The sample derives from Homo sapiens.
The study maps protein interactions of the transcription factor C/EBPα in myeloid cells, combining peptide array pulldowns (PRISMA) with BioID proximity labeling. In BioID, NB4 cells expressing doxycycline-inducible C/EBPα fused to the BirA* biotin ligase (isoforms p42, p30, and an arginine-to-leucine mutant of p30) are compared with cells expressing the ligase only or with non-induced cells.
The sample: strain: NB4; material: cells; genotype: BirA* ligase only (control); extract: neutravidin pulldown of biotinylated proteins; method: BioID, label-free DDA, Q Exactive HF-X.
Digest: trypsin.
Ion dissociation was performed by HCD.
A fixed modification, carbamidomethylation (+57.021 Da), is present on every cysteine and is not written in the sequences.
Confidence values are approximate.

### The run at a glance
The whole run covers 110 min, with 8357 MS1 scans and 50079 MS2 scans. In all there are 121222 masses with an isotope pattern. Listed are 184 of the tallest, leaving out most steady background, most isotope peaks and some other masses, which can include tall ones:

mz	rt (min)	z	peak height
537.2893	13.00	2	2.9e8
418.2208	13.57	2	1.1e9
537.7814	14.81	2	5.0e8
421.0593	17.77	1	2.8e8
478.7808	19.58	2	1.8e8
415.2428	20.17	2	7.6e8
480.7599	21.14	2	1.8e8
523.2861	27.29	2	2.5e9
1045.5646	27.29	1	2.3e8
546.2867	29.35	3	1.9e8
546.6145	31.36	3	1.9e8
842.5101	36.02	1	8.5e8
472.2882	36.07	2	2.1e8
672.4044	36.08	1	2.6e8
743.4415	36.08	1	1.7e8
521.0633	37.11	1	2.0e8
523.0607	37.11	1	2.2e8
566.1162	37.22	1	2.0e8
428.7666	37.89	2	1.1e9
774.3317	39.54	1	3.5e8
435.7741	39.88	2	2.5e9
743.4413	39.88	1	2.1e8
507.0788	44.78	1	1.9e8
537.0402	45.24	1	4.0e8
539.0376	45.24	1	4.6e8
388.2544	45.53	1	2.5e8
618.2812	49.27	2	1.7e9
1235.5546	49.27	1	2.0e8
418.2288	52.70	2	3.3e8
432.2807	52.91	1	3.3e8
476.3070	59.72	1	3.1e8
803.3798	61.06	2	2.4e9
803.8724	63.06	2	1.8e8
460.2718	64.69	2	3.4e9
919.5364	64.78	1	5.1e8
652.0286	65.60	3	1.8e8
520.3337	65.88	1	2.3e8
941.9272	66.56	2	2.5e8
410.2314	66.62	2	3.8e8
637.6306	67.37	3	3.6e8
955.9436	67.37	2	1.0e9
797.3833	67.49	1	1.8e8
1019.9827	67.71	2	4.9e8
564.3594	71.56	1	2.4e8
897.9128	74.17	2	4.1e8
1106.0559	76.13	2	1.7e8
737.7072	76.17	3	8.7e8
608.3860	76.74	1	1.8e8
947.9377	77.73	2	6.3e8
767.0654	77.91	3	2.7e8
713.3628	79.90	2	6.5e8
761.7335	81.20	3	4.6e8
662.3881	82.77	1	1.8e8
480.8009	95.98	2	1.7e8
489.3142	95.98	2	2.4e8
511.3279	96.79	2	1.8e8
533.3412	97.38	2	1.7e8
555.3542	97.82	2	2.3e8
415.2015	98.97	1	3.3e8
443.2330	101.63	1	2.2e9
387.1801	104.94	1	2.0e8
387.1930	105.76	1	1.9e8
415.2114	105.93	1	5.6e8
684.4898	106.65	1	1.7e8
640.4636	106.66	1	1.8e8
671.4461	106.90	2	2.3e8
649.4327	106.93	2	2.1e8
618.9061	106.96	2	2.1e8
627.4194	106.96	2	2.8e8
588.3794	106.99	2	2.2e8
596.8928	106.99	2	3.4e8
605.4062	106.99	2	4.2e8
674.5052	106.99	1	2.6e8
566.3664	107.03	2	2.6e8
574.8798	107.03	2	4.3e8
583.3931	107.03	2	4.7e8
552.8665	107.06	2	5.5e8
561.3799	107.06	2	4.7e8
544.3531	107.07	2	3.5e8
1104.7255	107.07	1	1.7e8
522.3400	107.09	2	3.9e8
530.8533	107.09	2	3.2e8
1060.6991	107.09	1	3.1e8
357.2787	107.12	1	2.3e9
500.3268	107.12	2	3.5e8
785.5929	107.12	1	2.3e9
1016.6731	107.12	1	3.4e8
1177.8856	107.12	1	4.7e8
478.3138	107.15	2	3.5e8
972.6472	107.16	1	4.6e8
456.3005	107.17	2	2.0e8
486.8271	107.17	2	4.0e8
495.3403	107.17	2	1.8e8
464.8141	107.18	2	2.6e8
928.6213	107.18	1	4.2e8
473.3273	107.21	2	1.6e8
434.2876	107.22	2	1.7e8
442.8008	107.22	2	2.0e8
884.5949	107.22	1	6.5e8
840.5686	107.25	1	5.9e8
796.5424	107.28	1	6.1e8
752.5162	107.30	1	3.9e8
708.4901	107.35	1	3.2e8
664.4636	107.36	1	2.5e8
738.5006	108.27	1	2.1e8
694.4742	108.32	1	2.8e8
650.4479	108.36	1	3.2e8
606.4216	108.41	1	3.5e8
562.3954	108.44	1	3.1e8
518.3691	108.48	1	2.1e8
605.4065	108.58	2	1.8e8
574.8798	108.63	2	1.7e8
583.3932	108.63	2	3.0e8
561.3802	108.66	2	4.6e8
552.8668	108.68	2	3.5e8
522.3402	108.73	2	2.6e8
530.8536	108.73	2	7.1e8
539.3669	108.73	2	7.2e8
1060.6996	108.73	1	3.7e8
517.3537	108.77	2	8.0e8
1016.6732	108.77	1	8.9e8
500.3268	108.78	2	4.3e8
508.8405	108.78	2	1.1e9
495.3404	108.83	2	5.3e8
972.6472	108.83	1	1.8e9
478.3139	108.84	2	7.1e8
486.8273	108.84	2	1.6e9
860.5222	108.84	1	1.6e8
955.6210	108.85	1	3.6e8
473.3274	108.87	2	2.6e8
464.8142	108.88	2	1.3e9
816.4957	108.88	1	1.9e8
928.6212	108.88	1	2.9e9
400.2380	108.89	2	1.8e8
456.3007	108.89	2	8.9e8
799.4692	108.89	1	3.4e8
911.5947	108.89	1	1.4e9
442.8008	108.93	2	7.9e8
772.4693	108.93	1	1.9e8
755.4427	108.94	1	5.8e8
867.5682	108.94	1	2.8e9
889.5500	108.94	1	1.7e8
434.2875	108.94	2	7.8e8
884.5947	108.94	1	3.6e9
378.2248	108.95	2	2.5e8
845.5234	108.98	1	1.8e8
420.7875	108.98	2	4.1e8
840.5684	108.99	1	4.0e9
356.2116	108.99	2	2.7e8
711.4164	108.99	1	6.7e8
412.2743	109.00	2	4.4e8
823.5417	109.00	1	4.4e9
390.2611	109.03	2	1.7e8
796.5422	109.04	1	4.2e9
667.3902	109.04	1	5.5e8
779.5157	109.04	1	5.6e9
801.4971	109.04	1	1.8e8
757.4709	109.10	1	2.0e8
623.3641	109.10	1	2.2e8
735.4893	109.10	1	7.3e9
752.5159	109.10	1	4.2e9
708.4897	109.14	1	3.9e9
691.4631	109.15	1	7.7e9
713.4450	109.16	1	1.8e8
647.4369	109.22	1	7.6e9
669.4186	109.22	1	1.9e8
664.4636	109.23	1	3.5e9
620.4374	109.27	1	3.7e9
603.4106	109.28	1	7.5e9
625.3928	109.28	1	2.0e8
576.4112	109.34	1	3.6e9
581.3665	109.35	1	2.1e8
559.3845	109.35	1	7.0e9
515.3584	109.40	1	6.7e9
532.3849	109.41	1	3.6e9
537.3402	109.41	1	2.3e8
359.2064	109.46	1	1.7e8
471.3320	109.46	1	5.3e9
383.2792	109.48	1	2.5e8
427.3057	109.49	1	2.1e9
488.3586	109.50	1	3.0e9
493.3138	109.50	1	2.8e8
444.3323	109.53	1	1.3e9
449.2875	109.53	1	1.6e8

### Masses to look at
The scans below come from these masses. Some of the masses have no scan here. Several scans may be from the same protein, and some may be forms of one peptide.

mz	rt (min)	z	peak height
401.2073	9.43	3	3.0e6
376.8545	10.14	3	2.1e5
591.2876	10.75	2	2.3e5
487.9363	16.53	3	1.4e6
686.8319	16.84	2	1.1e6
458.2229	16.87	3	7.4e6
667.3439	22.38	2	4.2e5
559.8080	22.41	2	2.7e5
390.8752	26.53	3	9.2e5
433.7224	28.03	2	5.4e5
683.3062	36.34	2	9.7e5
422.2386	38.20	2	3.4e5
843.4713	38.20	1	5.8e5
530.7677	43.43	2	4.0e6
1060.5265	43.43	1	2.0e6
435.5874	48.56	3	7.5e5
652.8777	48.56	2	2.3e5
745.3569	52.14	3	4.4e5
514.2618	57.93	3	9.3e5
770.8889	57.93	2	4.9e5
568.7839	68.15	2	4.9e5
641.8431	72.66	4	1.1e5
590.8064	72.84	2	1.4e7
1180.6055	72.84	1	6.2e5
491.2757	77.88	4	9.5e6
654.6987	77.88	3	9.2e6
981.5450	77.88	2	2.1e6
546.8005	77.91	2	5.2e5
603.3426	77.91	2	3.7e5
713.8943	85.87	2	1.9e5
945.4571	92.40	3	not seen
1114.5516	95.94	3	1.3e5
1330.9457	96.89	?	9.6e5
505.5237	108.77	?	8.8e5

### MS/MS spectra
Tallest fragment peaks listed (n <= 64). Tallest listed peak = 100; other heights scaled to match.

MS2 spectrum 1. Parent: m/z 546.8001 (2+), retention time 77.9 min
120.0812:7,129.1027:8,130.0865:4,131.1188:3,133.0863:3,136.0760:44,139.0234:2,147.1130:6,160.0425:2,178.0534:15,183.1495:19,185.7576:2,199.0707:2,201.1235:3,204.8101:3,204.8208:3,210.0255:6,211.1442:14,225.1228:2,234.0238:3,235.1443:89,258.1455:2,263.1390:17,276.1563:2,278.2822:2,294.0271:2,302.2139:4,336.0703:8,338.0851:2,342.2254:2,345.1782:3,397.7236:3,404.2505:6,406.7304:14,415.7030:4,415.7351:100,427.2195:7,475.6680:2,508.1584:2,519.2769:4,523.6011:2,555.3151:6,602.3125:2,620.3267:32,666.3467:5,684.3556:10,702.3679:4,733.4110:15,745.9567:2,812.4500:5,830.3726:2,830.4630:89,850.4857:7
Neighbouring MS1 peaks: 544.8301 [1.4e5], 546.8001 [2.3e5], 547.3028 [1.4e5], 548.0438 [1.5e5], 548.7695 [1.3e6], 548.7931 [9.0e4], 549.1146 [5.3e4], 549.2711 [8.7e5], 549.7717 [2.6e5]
Matched peaks: 147.11 [y_1], 276.16 [y_2], 404.25 [y_3], 519.28 [y_4], 620.33 [y_5], 733.41 [y_6], 830.46 [y_7], 415.74 [y_7^2], 263.14 [b_2], 129.10 [y_1-H2O], 130.09 [y_1-NH3], 258.15 [y_2-H2O], 602.31 [y_5-H2O], 812.45 [y_7-H2O], 406.73 [y_7-H2O^2], 235.14 [a_2], 183.15 [int(PL-CO)], 211.14 [int(PL)], 345.18 [int(TDK)], 427.22 [int(PLTD)], 555.32 [int(PLTDK)], 684.36 [int(PLTDKE)], 136.08 [imm Y]
Rank 1: YVPLTDKEK
Conf.: confident
From: Protein-L-isoaspartate(D-aspartate) O-methyltransferase (PCMT1, P22061)

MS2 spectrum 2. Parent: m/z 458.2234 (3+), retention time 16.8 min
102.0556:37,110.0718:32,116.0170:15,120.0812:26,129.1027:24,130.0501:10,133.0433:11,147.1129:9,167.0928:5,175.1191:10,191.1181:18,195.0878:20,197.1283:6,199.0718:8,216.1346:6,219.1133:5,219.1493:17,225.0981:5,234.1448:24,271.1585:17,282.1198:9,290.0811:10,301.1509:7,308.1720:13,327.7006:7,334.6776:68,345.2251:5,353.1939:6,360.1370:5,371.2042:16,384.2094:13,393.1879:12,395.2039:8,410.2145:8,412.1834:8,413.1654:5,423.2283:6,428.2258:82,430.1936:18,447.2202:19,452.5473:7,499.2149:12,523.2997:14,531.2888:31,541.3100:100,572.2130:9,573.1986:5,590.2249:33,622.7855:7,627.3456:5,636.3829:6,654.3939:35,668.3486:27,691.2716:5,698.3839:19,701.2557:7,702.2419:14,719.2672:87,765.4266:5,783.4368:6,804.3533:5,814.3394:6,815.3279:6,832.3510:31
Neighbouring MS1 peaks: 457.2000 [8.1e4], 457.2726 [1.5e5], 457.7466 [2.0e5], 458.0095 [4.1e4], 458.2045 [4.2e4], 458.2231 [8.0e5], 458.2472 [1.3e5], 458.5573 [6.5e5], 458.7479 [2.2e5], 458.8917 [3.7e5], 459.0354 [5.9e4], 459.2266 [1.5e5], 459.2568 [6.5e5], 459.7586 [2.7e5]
Matched peaks: 147.11 [y_1], 234.14 [y_2], 371.20 [y_3], 428.23 [y_4], 541.31 [y_5], 271.16 [y_5^2], 654.39 [y_6], 327.70 [y_6^2], 783.44 [y_7], 622.79 [y_11^2], 301.15 [b_3], 430.19 [b_4], 590.22 [b_5], 719.27 [b_6], 360.14 [b_6^2], 832.35 [b_7], 129.10 [y_1-H2O], 216.13 [y_2-H2O], 353.19 [y_3-H2O], 410.21 [y_4-H2O], 523.30 [y_5-H2O], 636.38 [y_6-H2O], 765.43 [y_7-H2O], 412.18 [b_4-H2O], 413.17 [b_4-NH3], 572.21 [b_5-H2O], 573.20 [b_5-NH3], 701.26 [b_6-H2O], 702.24 [b_6-NH3], 814.34 [b_7-H2O], 815.33 [b_7-NH3], 691.27 [a_6], 804.35 [a_7], 452.55 [parent-NH3^3], 167.09 [int(GH-CO)], 195.09 [int(GH)], 225.10 [int(HS)], 282.12 [int(GHS)], 290.08 [int(EC)], 308.17 [int(LGH)], 395.20 [int(LGHS)], 102.06 [imm E], 110.07 [imm H], 133.04 [imm C(cam)]
Rank 1: KGDECELLGHSK
Conf.: confident
From: Elongation factor Tu, mitochondrial (TUFM, P49411)

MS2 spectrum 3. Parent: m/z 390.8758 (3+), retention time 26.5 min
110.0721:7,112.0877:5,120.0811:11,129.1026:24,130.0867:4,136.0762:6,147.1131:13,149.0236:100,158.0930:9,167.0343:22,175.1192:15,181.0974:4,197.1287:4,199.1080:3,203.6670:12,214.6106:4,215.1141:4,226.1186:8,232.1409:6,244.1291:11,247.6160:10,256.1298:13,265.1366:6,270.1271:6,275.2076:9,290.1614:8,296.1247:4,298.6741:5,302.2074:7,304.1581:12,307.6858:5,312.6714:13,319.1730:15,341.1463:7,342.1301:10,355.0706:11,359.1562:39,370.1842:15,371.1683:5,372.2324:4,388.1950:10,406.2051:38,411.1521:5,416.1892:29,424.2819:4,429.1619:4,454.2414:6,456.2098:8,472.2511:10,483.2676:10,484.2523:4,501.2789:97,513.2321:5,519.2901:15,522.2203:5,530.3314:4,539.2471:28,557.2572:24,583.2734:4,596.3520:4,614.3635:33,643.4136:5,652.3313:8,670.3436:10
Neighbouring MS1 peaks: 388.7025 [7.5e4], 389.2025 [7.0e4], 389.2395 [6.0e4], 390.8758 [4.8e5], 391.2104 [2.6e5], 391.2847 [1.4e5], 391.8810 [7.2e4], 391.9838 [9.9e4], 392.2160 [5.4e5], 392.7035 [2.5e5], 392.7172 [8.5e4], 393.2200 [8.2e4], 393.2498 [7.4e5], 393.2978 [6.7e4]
Matched peaks: 175.12 [y_1], 232.14 [y_2], 319.17 [y_3], 388.20 [y_4], 501.28 [y_5], 614.36 [y_6], 307.69 [y_6^2], 244.13 [b_2], 359.16 [b_3], 456.21 [b_4], 557.26 [b_5], 670.34 [b_6], 158.09 [y_1-NH3], 215.11 [y_2-NH3], 370.18 [y_4-H2O], 371.17 [y_4-NH3], 483.27 [y_5-H2O], 484.25 [y_5-NH3], 596.35 [y_6-H2O], 226.12 [b_2-H2O], 341.15 [b_3-H2O], 342.13 [b_3-NH3], 539.25 [b_5-H2O], 270.13 [b_5-H2O^2], 652.33 [b_6-H2O], 181.10 [int(PT-H2O)], 199.11 [int(PT)], 429.16 [int(DDPT)], 112.09 [imm R-NH3]
Rank 1: KDDPTLLS(-18.01)SGR
Conf.: likely
From: Protein-L-isoaspartate(D-aspartate) O-methyltransferase (PCMT1, P22061), if the peptide is right

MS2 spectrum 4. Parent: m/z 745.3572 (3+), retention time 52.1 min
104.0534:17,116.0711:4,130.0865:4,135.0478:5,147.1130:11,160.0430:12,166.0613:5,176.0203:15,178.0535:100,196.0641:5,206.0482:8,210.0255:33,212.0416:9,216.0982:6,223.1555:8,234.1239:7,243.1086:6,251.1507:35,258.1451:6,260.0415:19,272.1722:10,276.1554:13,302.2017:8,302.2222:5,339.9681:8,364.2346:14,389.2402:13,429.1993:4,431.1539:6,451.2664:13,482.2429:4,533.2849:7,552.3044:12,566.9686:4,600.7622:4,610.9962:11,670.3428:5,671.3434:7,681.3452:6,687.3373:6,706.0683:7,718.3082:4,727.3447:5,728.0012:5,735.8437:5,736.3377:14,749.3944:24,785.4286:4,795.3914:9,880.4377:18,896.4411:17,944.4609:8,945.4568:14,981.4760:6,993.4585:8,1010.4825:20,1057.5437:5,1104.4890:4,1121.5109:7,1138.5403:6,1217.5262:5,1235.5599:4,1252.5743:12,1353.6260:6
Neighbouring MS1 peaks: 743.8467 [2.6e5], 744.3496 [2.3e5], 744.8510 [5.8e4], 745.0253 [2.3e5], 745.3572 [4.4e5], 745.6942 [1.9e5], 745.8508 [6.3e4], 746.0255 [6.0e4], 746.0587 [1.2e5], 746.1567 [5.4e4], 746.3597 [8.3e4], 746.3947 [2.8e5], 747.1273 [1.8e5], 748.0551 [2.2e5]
Matched peaks: none made
Rank 1: no confident match

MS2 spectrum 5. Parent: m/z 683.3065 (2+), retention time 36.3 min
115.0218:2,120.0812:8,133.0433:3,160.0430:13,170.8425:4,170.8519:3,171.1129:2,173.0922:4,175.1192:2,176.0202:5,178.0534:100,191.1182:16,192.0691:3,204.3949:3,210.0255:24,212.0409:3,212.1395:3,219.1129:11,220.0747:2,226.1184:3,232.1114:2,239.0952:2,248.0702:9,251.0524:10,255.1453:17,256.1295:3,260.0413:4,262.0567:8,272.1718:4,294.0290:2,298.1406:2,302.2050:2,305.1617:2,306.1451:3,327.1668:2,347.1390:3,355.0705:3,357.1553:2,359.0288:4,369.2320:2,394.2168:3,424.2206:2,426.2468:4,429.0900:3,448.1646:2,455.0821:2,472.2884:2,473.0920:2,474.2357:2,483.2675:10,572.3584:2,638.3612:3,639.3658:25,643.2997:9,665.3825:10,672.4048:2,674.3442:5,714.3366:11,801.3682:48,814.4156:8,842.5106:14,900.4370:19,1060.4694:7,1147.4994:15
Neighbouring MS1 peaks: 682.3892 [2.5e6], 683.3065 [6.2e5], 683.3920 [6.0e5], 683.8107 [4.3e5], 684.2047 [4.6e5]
Matched peaks: 173.09 [y_2], 426.25 [y_4], 483.27 [y_5], 643.30 [y_6], 714.34 [y_7], 801.37 [y_8], 900.44 [y_9], 1060.47 [y_10], 1147.50 [y_11], 219.11 [b_2], 306.15 [b_3], 448.16 [b_4-H2O], 191.12 [a_2], 347.14 [int(SCV)], 120.08 [imm F], 133.04 [imm C(cam)]
Rank 1: AFSCVSACGPRPG
Conf.: confident

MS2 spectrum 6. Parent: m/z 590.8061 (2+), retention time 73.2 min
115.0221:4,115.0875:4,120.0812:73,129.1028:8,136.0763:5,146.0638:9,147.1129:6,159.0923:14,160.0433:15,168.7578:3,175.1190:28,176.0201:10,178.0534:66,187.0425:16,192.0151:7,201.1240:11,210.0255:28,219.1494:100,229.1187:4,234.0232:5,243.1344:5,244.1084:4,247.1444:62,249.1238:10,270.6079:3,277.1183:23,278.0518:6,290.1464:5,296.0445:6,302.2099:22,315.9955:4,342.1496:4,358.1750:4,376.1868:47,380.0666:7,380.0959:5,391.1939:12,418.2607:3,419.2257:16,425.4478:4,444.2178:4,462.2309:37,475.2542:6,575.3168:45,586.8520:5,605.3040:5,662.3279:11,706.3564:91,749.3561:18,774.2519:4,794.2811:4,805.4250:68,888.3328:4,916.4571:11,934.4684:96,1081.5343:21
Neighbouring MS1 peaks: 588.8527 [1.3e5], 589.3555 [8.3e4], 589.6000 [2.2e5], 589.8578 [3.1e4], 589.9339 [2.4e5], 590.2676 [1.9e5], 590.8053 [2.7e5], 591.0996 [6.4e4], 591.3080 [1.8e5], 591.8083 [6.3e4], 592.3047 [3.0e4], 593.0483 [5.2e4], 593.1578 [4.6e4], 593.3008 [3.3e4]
Matched peaks: 175.12 [y_1], 290.15 [y_2], 391.19 [y_3], 462.23 [y_4], 575.32 [y_5], 706.36 [y_6], 805.43 [y_7], 934.47 [y_8], 1081.53 [y_9], 247.14 [b_2], 376.19 [b_3], 475.25 [b_4], 444.22 [y_4-H2O], 916.46 [y_8-H2O], 358.18 [b_3-H2O], 219.15 [a_2], 201.12 [int(EV-CO)], 229.12 [int(EV)], 249.12 [int(FE-CO)], 277.12 [int(FE)], 120.08 [imm F]
Rank 1: VFEVMLATDR
Conf.: confident
From: Protein-L-isoaspartate(D-aspartate) O-methyltransferase (PCMT1, P22061)

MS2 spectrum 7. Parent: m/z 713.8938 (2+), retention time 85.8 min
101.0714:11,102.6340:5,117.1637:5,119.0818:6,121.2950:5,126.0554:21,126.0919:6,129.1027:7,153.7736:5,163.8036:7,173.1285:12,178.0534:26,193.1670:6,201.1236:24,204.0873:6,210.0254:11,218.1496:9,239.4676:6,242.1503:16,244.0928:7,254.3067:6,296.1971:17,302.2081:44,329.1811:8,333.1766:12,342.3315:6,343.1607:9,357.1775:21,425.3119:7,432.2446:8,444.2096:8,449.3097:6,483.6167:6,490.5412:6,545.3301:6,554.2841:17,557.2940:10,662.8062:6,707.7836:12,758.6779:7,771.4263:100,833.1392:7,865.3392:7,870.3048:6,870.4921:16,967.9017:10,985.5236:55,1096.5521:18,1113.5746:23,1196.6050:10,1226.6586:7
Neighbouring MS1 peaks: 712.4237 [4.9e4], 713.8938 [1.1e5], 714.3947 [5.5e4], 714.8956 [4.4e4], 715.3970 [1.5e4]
Matched peaks: 218.15 [y_2], 333.18 [y_3], 432.24 [y_4], 545.33 [y_5], 771.43 [y_7], 870.49 [y_8], 985.52 [y_9], 1113.57 [y_10], 1226.66 [y_11], 201.12 [b_2], 557.29 [b_5], 129.10 [y_1-H2O], 329.18 [y_6-NH3^2], 1096.55 [y_10-NH3], 296.20 [b_3-H2O], 173.13 [a_2], 242.15 [int(LQ)], 244.09 [int(QD)], 343.16 [int(QDV)], 357.18 [int(LQD)], 444.21 [int(SLQD)], 554.28 [int(PELVD)], 101.07 [imm Q]
Rank 1: LSLQDVPELVDAK
Conf.: confident
From: Refilin-B (RFLNB, Q8N5W9)

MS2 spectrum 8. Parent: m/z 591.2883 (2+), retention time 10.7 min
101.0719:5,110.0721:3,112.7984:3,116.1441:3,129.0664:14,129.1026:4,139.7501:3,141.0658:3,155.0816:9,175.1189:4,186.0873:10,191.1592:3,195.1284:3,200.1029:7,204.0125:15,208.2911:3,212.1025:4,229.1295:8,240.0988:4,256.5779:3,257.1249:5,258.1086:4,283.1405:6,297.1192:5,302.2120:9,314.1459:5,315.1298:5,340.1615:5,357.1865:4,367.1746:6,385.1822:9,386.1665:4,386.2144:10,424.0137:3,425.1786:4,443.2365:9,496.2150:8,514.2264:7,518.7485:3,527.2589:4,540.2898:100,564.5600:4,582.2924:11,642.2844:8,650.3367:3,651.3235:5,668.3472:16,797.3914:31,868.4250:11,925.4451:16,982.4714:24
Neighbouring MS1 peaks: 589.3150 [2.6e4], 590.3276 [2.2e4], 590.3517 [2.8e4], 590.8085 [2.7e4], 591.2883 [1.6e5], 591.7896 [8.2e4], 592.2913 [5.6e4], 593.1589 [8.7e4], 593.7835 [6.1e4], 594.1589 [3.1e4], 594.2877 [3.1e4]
Matched peaks: 175.12 [y_1], 386.21 [y_4], 443.24 [y_5], 540.29 [y_6], 668.35 [y_7], 797.39 [y_8], 868.43 [y_9], 925.45 [y_10], 982.47 [y_11], 527.26 [y_12^2], 129.07 [b_2], 200.10 [b_3], 257.12 [b_4], 314.15 [b_5], 385.18 [b_6], 514.23 [b_7], 642.28 [b_8], 651.32 [y_7-NH3], 518.75 [y_12-NH3^2], 367.17 [b_6-H2O], 496.22 [b_7-H2O], 101.07 [a_2], 229.13 [a_4], 357.19 [a_6], 155.08 [int(PG)], 186.09 [int(AGG)], 212.10 [int(GPG)], 240.10 [int(EQ-H2O)], 258.11 [int(EQ)], 283.14 [int(QPG)], 315.13 [int(GGAE)], 386.17 [int(GAEQ)]
Rank 1: GAAGGAEQPGPGGR
Conf.: confident
From: Ethanolamine-phosphate cytidylyltransferase (PCYT2, Q99447)

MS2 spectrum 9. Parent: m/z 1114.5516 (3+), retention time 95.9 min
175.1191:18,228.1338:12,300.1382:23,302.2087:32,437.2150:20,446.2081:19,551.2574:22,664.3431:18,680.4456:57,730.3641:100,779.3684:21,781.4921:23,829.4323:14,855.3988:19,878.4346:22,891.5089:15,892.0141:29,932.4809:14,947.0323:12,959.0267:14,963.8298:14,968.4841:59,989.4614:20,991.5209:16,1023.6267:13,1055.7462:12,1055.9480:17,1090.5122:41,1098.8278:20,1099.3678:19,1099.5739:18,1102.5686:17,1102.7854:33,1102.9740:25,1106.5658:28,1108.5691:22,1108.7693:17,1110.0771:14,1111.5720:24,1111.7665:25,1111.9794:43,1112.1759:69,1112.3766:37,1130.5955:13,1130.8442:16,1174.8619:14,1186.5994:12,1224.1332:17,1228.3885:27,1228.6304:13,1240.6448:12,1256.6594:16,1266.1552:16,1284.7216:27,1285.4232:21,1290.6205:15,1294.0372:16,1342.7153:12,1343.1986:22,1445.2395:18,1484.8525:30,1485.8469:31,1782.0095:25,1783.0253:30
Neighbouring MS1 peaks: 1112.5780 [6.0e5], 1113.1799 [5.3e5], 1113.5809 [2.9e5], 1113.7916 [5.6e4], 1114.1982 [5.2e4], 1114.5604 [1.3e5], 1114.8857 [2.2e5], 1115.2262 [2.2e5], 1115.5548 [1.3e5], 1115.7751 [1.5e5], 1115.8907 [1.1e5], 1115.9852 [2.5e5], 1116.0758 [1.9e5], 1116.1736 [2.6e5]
Matched peaks: 175.12 [y_1], 730.36 [y_6], 829.43 [y_7], 989.46 [y_8], 1090.51 [y_9], 1290.62 [y_11], 855.40 [b_7], 968.48 [b_8]
Rank 1: HFIDDVQLPLGLAVASCSQTVTCVPNGTWR
Conf.: probable
From: Refilin-B (RFLNB, Q8N5W9)

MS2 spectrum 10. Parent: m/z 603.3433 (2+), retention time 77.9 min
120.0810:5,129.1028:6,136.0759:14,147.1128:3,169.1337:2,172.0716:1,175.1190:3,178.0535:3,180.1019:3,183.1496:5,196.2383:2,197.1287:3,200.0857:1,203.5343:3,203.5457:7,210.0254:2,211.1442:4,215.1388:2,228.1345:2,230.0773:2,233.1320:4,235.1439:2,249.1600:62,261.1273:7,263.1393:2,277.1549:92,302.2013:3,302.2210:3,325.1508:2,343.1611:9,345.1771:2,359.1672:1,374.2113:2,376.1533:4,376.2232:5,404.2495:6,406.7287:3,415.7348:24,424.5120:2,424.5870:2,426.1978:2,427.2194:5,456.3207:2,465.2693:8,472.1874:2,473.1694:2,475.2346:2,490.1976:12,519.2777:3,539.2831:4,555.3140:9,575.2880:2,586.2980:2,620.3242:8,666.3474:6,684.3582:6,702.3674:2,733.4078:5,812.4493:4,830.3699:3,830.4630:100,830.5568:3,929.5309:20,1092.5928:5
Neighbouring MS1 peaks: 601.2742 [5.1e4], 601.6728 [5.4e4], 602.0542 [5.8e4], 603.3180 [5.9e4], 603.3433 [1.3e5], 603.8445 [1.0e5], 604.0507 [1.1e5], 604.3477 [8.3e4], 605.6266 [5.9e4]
Relative to scan 1, the neutral mass is about 113.09 Da heavier. The two peak together, so the shorter may have broken off the longer in the ion source. Recurring here: that scan's y_1, y_3, y_4, y_5, y_6, y_7 and y_7^2. Shifted by that mass: scan 1's b_2 to 376.22 (b_3 here).
Matched peaks: 147.11 [y_1], 404.25 [y_3], 519.28 [y_4], 620.32 [y_5], 733.41 [y_6], 830.46 [y_7], 415.73 [y_7^2], 929.53 [y_8], 465.27 [y_8^2], 1092.59 [y_9], 277.15 [b_2], 376.22 [b_3], 129.10 [y_1-H2O], 812.45 [y_7-H2O], 406.73 [y_7-H2O^2], 249.16 [a_2], 169.13 [int(VP-CO)], 183.15 [int(PL-CO)], 197.13 [int(VP)], 211.14 [int(PL)], 215.14 [int(LT)], 235.14 [int(YV-CO)], 263.14 [int(YV)], 345.18 [int(TDK)], 427.22 [int(PLTD)], 555.31 [int(PLTDK)], 684.36 [int(PLTDKE)], 136.08 [imm Y]
Rank 1: IYVPLTDKEK
Conf.: confident
From: Protein-L-isoaspartate(D-aspartate) O-methyltransferase (PCMT1, P22061)

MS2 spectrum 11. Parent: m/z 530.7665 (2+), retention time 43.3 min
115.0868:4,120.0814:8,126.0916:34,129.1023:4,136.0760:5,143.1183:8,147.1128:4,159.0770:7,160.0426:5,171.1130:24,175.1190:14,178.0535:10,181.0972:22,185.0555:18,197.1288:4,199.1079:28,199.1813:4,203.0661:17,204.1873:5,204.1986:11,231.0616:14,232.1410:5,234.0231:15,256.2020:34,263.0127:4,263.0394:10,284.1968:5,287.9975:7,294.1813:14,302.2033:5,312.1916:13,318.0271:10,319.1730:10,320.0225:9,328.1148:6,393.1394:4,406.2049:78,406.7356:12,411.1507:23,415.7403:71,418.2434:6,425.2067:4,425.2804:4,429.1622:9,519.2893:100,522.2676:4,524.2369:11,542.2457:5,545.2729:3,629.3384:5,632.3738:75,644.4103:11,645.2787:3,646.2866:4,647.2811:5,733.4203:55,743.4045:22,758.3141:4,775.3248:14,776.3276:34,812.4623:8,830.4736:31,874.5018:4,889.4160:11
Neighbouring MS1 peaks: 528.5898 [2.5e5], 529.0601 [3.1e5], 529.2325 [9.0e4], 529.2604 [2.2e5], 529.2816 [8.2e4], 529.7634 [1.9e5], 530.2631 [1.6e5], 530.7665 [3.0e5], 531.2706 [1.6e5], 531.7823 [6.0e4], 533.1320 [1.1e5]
Matched peaks: 175.12 [y_1], 232.14 [y_2], 319.17 [y_3], 406.20 [y_4], 519.29 [y_5], 632.37 [y_6], 733.42 [y_7], 830.47 [y_8], 415.74 [y_8^2], 231.06 [b_2], 328.11 [b_3], 429.16 [b_4], 542.25 [b_5], 812.46 [y_8-H2O], 406.74 [y_8-H2O^2], 411.15 [b_4-H2O], 524.24 [b_5-H2O], 203.07 [a_2], 171.11 [int(PT-CO)], 181.10 [int(PT-H2O)], 199.11 [int(PT)], 294.18 [int(PTL-H2O)], 312.19 [int(PTL)]
Rank 1: DDPTLLSSGR
Conf.: confident
From: Protein-L-isoaspartate(D-aspartate) O-methyltransferase (PCMT1, P22061)

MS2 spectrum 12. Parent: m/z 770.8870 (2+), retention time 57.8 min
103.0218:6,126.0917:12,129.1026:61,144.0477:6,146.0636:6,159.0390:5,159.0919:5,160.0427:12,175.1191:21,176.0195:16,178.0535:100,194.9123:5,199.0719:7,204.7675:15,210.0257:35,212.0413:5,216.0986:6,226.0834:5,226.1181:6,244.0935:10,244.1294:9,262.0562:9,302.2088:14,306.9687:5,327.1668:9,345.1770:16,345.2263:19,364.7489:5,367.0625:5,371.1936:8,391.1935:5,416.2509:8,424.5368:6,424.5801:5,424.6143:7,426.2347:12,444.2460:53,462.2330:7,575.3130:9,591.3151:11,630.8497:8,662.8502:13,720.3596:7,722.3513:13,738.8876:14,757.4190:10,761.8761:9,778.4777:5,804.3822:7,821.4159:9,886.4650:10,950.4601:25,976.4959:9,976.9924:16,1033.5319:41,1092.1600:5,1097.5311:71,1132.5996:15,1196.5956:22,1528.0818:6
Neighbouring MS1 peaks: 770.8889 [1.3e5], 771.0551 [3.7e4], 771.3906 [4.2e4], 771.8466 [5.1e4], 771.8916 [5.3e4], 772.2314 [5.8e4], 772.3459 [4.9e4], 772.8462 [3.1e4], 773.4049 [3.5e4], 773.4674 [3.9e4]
Compared with scan 6, the neutral mass is about 360.16 Da heavier. The peaks in common include that scan's y_1, y_3, y_4 and y_5.
Matched peaks: 175.12 [y_1], 391.19 [y_3], 462.23 [y_4], 575.31 [y_5], 722.35 [y_6], 821.42 [y_7], 950.46 [y_8], 1097.53 [y_9], 1196.60 [y_10], 662.85 [y_11^2], 345.18 [b_3], 444.25 [b_4], 591.32 [b_5], 720.36 [b_6], 757.42 [y_7-CH4SO], 886.47 [y_8-CH4SO], 1033.53 [y_9-CH4SO], 1132.60 [y_10-CH4SO], 630.85 [y_11-CH4SO^2], 199.07 [b_2-H2O], 327.17 [b_3-H2O], 426.23 [b_4-H2O], 416.25 [a_4], 738.89 [parent-CH4SO^2], 761.88 [parent-H2O^2]
Rank 1: TDKVFEVM(+15.99)LATDR
Conf.: confident
From: Protein-L-isoaspartate(D-aspartate) O-methyltransferase (PCMT1, P22061)

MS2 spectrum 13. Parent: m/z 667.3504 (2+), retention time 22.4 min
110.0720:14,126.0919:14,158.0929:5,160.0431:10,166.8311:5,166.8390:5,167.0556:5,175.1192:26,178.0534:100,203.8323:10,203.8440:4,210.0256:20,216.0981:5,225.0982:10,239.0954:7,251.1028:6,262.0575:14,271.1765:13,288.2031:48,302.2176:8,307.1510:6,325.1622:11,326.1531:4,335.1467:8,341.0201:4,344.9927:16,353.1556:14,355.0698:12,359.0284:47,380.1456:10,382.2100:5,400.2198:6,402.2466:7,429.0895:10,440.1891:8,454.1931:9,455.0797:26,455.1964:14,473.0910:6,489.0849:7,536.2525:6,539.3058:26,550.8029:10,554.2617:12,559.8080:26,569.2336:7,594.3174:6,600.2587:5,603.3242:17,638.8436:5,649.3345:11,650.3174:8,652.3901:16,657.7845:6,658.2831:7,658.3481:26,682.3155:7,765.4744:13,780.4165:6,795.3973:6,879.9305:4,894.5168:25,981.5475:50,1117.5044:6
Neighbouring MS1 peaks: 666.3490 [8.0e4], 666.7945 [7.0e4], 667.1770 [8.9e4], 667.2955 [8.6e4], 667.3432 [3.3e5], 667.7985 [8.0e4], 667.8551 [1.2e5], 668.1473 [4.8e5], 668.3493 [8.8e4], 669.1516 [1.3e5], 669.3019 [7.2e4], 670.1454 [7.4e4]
Matched peaks: 175.12 [y_1], 288.20 [y_2], 402.25 [y_3], 539.31 [y_4], 652.39 [y_5], 765.47 [y_6], 894.52 [y_7], 981.55 [y_8], 559.81 [y_9^2], 603.32 [y_10^2], 638.84 [y_11^2], 216.10 [b_3], 353.16 [b_4], 440.19 [b_5], 569.23 [b_6], 682.32 [b_7], 795.40 [b_8], 158.09 [y_1-NH3], 271.18 [y_2-NH3], 550.80 [y_9-H2O^2], 594.32 [y_10-H2O^2], 335.15 [b_4-H2O], 325.16 [a_4], 658.35 [parent-H2O^2], 225.10 [int(SH)], 110.07 [imm H]
Rank 1: GASHSELIHNLR
Conf.: confident
From: Protein-L-isoaspartate(D-aspartate) O-methyltransferase (PCMT1, P22061)

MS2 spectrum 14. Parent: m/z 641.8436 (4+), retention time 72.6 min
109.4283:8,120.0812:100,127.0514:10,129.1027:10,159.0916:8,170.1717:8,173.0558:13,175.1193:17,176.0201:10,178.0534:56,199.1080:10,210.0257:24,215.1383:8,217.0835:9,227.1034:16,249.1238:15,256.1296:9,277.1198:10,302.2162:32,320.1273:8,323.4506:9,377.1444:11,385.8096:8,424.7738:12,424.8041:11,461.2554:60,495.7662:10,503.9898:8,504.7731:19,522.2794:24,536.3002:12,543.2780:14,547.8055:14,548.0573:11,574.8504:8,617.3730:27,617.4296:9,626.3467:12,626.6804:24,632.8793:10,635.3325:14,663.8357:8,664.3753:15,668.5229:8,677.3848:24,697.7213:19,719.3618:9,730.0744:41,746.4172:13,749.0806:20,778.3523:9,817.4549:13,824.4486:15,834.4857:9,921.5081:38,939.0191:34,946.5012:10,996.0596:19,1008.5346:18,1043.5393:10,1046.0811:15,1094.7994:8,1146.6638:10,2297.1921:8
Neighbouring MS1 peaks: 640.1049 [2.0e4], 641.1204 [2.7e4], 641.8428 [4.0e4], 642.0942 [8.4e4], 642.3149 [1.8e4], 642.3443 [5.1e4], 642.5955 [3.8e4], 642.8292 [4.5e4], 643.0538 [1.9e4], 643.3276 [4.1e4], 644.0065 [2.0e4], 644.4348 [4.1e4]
Matched peaks: 175.12 [y_1], 617.37 [y_6], 746.42 [y_7], 817.45 [y_8], 946.50 [y_9], 1043.54 [y_10], 522.28 [y_10^2], 635.33 [y_12^2], 719.36 [y_14^2], 939.02 [y_18^2], 626.35 [y_18^3], 1046.08 [y_20^2], 697.72 [y_20^3], 730.07 [y_21^3], 749.08 [y_22^3], 173.06 [b_2], 320.13 [b_3], 377.14 [b_4], 256.13 [int(GPT)], 120.08 [imm F], 626.68 [y_18^3 M+1]
Rank 1: GDFGPTLGLLRPAPEPEAEGSAVKR
Conf.: confident
From: Myocyte-specific enhancer factor 2D (MEF2D, Q14814)

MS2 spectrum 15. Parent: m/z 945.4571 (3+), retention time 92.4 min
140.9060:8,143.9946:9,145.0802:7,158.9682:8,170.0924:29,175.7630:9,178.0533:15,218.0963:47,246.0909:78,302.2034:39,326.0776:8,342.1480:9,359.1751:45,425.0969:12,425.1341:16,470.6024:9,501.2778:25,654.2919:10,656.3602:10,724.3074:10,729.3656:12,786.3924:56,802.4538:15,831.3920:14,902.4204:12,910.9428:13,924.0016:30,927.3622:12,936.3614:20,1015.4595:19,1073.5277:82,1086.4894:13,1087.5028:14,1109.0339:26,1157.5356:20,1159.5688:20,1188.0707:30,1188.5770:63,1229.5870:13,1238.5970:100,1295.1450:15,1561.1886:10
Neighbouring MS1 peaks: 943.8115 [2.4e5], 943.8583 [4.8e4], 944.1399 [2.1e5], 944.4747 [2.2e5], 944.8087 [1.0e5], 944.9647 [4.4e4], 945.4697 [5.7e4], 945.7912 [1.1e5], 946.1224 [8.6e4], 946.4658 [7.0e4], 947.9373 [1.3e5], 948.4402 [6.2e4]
Matched peaks: 501.28 [y_4], 729.37 [y_6], 1015.46 [y_9], 1086.49 [y_10], 1157.54 [y_11], 1073.53 [y_20^2], 1109.03 [y_21^2], 1159.57 [y_22^2], 1188.07 [y_23^2], 1238.60 [y_24^2], 1295.15 [y_25^2], 246.09 [b_2], 359.18 [b_3], 786.39 [b_8], 1229.59 [y_24-H2O^2], 342.15 [b_3-NH3], 218.10 [a_2], 1188.58 [y_23^2 M+1]
Rank 1: NMITGTAPLDGCILVVAANDGPMPQTR and a sodium ion in place of a proton (+21.982 Da), position not fixed by the fragments
Conf.: possible
From: Elongation factor Tu, mitochondrial (TUFM, P49411), if the peptide is right

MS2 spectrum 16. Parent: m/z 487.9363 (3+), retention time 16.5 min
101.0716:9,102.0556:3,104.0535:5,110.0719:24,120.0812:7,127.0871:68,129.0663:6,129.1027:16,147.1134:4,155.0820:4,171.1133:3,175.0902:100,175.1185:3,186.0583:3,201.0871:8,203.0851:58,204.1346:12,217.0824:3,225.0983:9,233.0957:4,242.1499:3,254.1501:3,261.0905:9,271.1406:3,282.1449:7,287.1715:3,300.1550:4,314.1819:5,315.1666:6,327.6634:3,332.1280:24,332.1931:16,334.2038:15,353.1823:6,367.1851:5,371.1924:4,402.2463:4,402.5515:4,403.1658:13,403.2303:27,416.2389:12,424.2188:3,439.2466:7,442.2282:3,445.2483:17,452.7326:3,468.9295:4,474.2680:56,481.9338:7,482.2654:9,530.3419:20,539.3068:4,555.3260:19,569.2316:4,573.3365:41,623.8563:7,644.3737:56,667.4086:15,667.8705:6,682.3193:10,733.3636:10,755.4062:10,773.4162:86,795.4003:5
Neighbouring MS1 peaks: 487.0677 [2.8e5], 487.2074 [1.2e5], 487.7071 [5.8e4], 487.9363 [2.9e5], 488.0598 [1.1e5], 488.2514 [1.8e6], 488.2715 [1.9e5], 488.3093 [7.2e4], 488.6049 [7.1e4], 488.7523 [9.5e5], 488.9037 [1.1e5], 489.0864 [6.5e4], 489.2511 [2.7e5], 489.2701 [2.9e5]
Compared with scan 13, this peptide measures about 128.10 Da heavier. Shared peaks include that scan's b_6, b_7 and b_8. Shifted by that mass, divided by the ion's charge: that scan's y_3 to 530.34 (y_4 here), y_4 to 667.41 (y_5 here), y_9^2 to 623.86 (y_10^2 here).
Matched peaks: 147.11 [y_1], 530.34 [y_4], 667.41 [y_5], 334.20 [y_5^2], 555.33 [y_9^2], 623.86 [y_10^2], 416.24 [y_10^3], 445.25 [y_11^3], 468.93 [y_12^3], 129.07 [b_2], 569.23 [b_6], 682.32 [b_7], 795.40 [b_8], 129.10 [y_1-H2O], 101.07 [a_2], 481.93 [parent-H2O^3], 482.27 [parent-NH3^3], 102.06 [imm E], 110.07 [imm H]
Rank 1: GASHSELIHNLRK
Conf.: probable
From: Protein-L-isoaspartate(D-aspartate) O-methyltransferase (PCMT1, P22061)

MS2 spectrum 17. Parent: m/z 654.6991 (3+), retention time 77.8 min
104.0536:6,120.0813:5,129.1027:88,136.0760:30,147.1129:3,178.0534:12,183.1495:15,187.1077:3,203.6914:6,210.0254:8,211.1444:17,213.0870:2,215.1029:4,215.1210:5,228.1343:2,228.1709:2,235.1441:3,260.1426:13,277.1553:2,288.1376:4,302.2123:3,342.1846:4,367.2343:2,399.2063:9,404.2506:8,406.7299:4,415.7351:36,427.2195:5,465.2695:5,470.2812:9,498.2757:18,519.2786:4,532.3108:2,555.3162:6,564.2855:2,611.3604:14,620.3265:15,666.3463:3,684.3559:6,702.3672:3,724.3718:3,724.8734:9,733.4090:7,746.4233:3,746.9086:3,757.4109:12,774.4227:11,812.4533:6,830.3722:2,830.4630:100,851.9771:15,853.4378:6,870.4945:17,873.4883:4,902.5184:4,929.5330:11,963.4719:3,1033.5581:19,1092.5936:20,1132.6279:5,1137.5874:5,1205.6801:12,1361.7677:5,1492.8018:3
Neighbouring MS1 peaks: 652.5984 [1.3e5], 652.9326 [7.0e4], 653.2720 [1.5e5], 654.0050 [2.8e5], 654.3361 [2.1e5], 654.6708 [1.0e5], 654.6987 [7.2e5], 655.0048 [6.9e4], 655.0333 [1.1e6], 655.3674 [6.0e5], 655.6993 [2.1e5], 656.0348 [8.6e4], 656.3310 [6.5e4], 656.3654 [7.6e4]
Against scan 10, the neutral mass is about 756.40 Da heavier. Recurring here: scan 10's y_4, y_5, y_6, y_7, y_7^2, y_8, y_8^2 and y_9. Shifted by that mass: that scan's b_2 to 1033.56 (b_9 here), b_3 to 1132.63 (b_10 here).
Matched peaks: 147.11 [y_1], 404.25 [y_3], 519.28 [y_4], 620.33 [y_5], 733.41 [y_6], 830.46 [y_7], 415.74 [y_7^2], 929.53 [y_8], 465.27 [y_8^2], 1092.59 [y_9], 1205.68 [y_10], 1361.77 [y_12], 1492.80 [y_13], 746.91 [y_13^2], 851.98 [y_15^2], 260.14 [b_2], 470.28 [b_4], 757.41 [b_7], 870.49 [b_8], 1033.56 [b_9], 1132.63 [b_10], 129.10 [y_1-H2O], 812.45 [y_7-H2O], 406.73 [y_7-H2O^2], 183.15 [int(PL-CO)], 211.14 [int(PL)], 277.16 [int(IY)], 288.14 [int(MGV)], 342.18 [int(PLM)], 399.21 [int(PLMG)], 427.22 [int(PLTD)], 498.28 [int(PLMGV)], 555.32 [int(PLTDK)], 611.36 [int(PLMGVI)], 684.36 [int(PLTDKE)], 104.05 [imm M], 136.08 [imm Y]
Rank 1: MKPLMGVIYVPLTDKEK
Conf.: confident
From: Protein-L-isoaspartate(D-aspartate) O-methyltransferase (PCMT1, P22061)

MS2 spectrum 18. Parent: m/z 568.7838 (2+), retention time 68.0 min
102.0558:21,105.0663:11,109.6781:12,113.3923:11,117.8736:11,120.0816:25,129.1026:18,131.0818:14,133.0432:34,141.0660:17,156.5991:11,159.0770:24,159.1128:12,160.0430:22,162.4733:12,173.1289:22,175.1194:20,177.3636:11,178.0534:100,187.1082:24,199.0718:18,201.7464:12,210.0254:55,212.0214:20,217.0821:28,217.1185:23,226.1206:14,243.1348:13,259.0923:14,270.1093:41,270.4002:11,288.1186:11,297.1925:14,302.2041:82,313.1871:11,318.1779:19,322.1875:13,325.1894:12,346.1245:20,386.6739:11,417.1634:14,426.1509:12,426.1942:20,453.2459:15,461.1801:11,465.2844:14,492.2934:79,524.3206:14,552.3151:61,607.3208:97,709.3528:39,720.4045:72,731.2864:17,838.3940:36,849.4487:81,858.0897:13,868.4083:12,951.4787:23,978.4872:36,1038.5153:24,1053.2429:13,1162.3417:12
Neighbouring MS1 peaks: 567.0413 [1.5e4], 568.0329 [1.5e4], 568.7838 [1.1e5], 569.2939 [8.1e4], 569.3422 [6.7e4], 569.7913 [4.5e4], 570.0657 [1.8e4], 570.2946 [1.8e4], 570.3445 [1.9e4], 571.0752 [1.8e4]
Matched peaks: 175.12 [y_1], 322.19 [y_2], 492.29 [y_4], 607.32 [y_5], 720.40 [y_6], 849.45 [y_7], 978.49 [y_8], 159.08 [b_2], 288.12 [b_3], 417.16 [b_4], 141.07 [b_2-H2O], 270.11 [b_3-H2O], 131.08 [a_2], 346.12 [int(SEE)], 102.06 [imm E], 120.08 [imm F]
Rank 1: ASEELDGLFR
Conf.: confident
From: Myocyte-specific enhancer factor 2D (MEF2D, Q14814)

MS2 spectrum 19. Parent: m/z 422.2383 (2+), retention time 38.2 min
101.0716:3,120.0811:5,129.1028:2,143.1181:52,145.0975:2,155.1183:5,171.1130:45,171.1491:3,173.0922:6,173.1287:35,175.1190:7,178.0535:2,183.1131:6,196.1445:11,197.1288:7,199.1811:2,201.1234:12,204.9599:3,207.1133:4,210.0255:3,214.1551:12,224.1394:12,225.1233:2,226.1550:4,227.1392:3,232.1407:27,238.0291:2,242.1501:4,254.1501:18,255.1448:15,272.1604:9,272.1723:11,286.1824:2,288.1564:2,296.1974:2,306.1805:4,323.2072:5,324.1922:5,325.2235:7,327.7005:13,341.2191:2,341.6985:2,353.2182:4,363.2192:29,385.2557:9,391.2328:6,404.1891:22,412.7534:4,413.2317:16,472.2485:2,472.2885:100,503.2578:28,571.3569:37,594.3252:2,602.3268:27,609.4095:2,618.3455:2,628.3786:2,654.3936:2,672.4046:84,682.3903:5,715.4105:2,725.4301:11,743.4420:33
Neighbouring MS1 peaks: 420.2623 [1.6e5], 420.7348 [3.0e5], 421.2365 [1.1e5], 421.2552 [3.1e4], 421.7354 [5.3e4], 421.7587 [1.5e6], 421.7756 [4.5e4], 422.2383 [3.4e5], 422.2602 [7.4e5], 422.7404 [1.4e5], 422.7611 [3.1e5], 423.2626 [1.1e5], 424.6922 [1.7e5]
Matched peaks: 175.12 [y_1], 232.14 [y_2], 404.19 [y_4], 503.26 [y_5], 602.33 [y_6], 715.41 [y_7], 242.15 [b_2], 341.22 [b_3], 224.14 [b_2-H2O], 225.12 [b_2-NH3], 323.21 [b_3-H2O], 324.19 [b_3-NH3], 594.33 [b_6-H2O], 101.07 [a_1], 214.16 [a_2], 413.23 [parent-H2O^2]
Rank 1: QLVVGDGR
Conf.: confident
From: Protein-L-isoaspartate(D-aspartate) O-methyltransferase (PCMT1, P22061)

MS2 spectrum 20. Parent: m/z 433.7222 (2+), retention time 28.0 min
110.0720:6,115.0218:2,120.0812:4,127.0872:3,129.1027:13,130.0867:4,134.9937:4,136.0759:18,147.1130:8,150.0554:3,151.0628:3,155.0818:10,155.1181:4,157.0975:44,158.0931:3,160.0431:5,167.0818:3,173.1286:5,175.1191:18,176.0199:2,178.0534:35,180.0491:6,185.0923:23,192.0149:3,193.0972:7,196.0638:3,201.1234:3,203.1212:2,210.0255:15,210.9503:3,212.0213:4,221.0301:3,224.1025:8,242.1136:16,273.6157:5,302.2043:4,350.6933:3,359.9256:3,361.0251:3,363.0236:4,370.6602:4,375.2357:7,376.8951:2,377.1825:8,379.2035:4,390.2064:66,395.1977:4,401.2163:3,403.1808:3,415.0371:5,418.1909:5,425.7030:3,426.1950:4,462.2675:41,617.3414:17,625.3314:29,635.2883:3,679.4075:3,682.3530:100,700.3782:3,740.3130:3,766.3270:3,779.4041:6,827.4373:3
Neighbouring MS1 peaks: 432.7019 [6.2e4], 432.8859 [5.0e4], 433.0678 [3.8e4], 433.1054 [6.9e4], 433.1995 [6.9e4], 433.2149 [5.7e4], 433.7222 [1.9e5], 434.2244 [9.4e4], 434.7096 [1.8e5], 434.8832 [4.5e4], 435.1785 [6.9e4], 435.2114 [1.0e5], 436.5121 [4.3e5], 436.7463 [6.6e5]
Matched peaks: 175.12 [y_1], 375.24 [y_3], 462.27 [y_4], 625.33 [y_5], 682.35 [y_6], 779.40 [y_7], 390.21 [y_7^2], 185.09 [b_2], 242.11 [b_3], 158.09 [y_1-NH3], 167.08 [b_2-H2O], 224.10 [b_3-H2O], 157.10 [a_2], 127.09 [int(PG-CO)], 155.08 [int(PG)], 173.13 [int(VT-CO)], 201.12 [int(VT)], 136.08 [imm Y]
Rank 1: SPGYSVTR
Conf.: confident

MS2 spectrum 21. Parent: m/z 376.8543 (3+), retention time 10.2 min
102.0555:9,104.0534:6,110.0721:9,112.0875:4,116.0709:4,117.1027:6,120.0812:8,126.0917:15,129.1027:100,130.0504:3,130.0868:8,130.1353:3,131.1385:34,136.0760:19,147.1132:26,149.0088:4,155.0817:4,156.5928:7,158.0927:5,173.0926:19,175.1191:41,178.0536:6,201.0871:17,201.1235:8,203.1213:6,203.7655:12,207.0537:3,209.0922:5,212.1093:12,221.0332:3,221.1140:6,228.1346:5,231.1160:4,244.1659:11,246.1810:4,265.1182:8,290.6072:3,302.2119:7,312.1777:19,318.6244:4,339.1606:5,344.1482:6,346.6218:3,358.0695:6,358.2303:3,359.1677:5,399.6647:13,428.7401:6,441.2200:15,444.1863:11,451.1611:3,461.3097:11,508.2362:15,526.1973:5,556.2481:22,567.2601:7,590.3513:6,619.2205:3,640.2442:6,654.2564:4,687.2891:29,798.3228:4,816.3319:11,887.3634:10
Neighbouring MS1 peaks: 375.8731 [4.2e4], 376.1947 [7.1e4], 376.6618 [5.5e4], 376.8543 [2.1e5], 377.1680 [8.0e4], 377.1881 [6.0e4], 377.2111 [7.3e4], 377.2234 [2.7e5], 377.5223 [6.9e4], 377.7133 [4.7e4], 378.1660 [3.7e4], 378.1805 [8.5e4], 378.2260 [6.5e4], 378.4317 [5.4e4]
Matched peaks: 175.12 [y_1], 312.18 [y_2], 156.59 [y_2^2], 441.22 [y_3], 221.11 [y_3^2], 556.25 [y_4], 687.29 [y_5], 344.15 [y_5^2], 816.33 [y_6], 887.36 [y_7], 444.19 [y_7^2], 508.24 [y_8^2], 339.16 [y_8^3], 158.09 [y_1-NH3], 212.11 [y_3-H2O^2], 798.32 [y_6-H2O], 399.66 [y_6-H2O^2], 102.06 [imm E], 104.05 [imm M], 110.07 [imm H], 112.09 [imm R-NH3]
Rank 1: LKAEMDEHR
Conf.: confident
From: Serine/threonine-protein kinase TAO3 (TAOK3, Q9H2K8) (or a close relative)

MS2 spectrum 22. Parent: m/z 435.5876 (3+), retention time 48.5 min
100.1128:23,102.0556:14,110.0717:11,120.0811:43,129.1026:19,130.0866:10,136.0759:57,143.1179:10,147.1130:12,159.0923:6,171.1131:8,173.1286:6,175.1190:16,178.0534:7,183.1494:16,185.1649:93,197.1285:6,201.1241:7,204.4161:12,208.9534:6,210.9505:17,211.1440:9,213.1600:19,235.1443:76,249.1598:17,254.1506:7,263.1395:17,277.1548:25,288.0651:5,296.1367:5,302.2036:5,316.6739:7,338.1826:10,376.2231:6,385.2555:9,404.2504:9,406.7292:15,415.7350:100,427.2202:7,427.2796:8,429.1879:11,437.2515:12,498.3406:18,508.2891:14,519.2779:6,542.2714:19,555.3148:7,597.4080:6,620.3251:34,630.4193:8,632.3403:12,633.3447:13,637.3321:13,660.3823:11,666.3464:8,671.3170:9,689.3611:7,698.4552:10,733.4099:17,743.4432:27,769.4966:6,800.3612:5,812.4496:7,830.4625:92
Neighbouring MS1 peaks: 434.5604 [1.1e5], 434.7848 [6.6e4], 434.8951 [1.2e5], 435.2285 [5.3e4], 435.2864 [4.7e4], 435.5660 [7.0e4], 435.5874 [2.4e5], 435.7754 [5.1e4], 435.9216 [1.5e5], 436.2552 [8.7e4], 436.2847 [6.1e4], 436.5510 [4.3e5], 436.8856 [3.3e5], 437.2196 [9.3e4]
Against scan 10, the neutral mass is about 99.07 Da heavier. Shared peaks include that scan's y_1, y_3, y_4, y_5, y_6, y_7 and y_7^2. Moved by the same mass: that scan's b_2 to 376.22 (b_3 here).
Matched peaks: 147.11 [y_1], 404.25 [y_3], 519.28 [y_4], 620.33 [y_5], 733.41 [y_6], 830.46 [y_7], 415.74 [y_7^2], 213.16 [b_2], 376.22 [b_3], 129.10 [y_1-H2O], 130.09 [y_1-NH3], 812.45 [y_7-H2O], 406.73 [y_7-H2O^2], 185.16 [a_2], 183.15 [int(PL-CO)], 197.13 [int(VP)], 211.14 [int(PL)], 235.14 [int(YV-CO)], 249.16 [int(IY-CO)], 263.14 [int(YV)], 277.15 [int(IY)], 427.22 [int(PLTD)], 555.31 [int(PLTDK)], 102.06 [imm E], 136.08 [imm Y]
Rank 1: VIYVPLTDKEK
Conf.: confident
From: Protein-L-isoaspartate(D-aspartate) O-methyltransferase (PCMT1, P22061)

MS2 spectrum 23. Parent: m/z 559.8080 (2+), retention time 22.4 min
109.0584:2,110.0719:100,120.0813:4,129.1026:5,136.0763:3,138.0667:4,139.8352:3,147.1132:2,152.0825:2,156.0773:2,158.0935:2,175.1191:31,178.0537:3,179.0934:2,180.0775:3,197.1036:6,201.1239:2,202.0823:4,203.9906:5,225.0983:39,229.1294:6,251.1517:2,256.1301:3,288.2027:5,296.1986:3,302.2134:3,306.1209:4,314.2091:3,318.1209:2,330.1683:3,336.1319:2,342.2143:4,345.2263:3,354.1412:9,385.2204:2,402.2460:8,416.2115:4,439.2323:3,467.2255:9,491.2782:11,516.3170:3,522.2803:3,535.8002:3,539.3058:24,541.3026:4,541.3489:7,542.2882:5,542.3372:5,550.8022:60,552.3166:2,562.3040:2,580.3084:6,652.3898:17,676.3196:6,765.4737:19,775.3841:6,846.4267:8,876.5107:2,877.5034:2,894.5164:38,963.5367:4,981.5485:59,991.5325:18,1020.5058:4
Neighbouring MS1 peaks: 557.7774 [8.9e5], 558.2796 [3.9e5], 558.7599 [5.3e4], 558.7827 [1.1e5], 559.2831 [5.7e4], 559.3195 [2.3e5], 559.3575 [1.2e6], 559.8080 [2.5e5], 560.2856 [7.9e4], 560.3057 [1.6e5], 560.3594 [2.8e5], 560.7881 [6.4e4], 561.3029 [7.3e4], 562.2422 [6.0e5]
Against scan 13, the neutral mass is about 215.08 Da lighter. Shared peaks include scan 13's y_1, y_2, y_3, y_4, y_5, y_6, y_7 and y_8. Moved by the same mass: that scan's b_5 to 225.10 (b_2 here), b_6 to 354.14 (b_3 here), b_7 to 467.23 (b_4 here), b_8 to 580.31 (b_5 here).
Matched peaks: 175.12 [y_1], 288.20 [y_2], 402.25 [y_3], 539.31 [y_4], 652.39 [y_5], 765.47 [y_6], 894.52 [y_7], 981.55 [y_8], 491.28 [y_8^2], 225.10 [b_2], 354.14 [b_3], 467.23 [b_4], 580.31 [b_5], 416.21 [b_7^2], 158.09 [y_1-NH3], 385.22 [y_3-NH3], 522.28 [y_4-NH3], 876.51 [y_7-H2O], 963.54 [y_8-H2O], 336.13 [b_3-H2O], 562.30 [b_5-H2O], 197.10 [a_2], 439.23 [a_4], 552.32 [a_5], 550.80 [parent-H2O^2], 251.15 [int(IH)], 330.17 [int(SEL)], 110.07 [imm H]
Rank 1: HSELIHNLR
Conf.: confident
From: Protein-L-isoaspartate(D-aspartate) O-methyltransferase (PCMT1, P22061)

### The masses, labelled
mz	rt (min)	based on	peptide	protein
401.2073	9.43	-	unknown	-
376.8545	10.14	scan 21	LKAEMDEHR	TAOK3 (or a close relative)
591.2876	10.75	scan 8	GAAGGAEQPGPGGR	PCYT2
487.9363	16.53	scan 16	GASHSELIHNLRK	PCMT1
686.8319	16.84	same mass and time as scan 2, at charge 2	KGDECELLGHSK	TUFM
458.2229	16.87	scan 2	KGDECELLGHSK	TUFM
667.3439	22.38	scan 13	GASHSELIHNLR	PCMT1
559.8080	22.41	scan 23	HSELIHNLR	PCMT1
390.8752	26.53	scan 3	KDDPTLLS(-18.01)SGR (uncertain)	PCMT1, if the peptide is right
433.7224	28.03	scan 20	SPGYSVTR	-
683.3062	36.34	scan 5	AFSCVSACGPRPG	-
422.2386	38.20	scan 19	QLVVGDGR	PCMT1
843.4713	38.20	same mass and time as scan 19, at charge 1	QLVVGDGR	PCMT1
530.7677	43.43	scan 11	DDPTLLSSGR	PCMT1
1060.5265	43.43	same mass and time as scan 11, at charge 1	DDPTLLSSGR	PCMT1
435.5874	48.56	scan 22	VIYVPLTDKEK	PCMT1
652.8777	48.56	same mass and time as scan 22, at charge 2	VIYVPLTDKEK	PCMT1
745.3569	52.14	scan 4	unknown	-
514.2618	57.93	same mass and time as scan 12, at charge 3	TDKVFEVM(+15.99)LATDR	PCMT1
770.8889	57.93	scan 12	TDKVFEVM(+15.99)LATDR	PCMT1
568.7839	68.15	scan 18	ASEELDGLFR	MEF2D
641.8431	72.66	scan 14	GDFGPTLGLLRPAPEPEAEGSAVKR	MEF2D
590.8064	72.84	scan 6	VFEVMLATDR	PCMT1
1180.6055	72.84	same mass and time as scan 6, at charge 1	VFEVMLATDR	PCMT1
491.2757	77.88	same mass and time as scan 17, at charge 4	MKPLMGVIYVPLTDKEK	PCMT1
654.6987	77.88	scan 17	MKPLMGVIYVPLTDKEK	PCMT1
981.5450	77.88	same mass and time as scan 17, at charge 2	MKPLMGVIYVPLTDKEK	PCMT1
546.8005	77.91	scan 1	YVPLTDKEK	PCMT1
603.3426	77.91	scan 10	IYVPLTDKEK	PCMT1
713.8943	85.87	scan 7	LSLQDVPELVDAK	RFLNB
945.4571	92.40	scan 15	NMITGTAPLDGCILVVAANDGPMPQTR and a sodium ion in place of a proton (+21.982 Da), position not fixed by the fragments (only a guess)	TUFM, if the peptide is right
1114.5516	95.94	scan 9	HFIDDVQLPLGLAVASCSQTVTCVPNGTWR	RFLNB
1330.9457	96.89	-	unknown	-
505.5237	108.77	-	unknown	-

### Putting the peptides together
- Scans 1, 6, 10, 11, 12, 13, 16, 17, 19, 22 and 23: 11 peptides of Protein-L-isoaspartate(D-aspartate) O-methyltransferase (PCMT1, P22061). These scans cover residues 7-19, 25-37, 126-135, 137-144 and 205-221 of its 227 residues. Scan 3 may belong here too.
- Scans 7 and 9: 2 peptides of Refilin-B (RFLNB, Q8N5W9). These scans cover residues 5-17 and 117-146 of its 214 residues.
- Scans 14 and 18: 2 peptides of Myocyte-specific enhancer factor 2D (MEF2D, Q14814). These scans cover residues 120-129 and 488-512 of its 521 residues.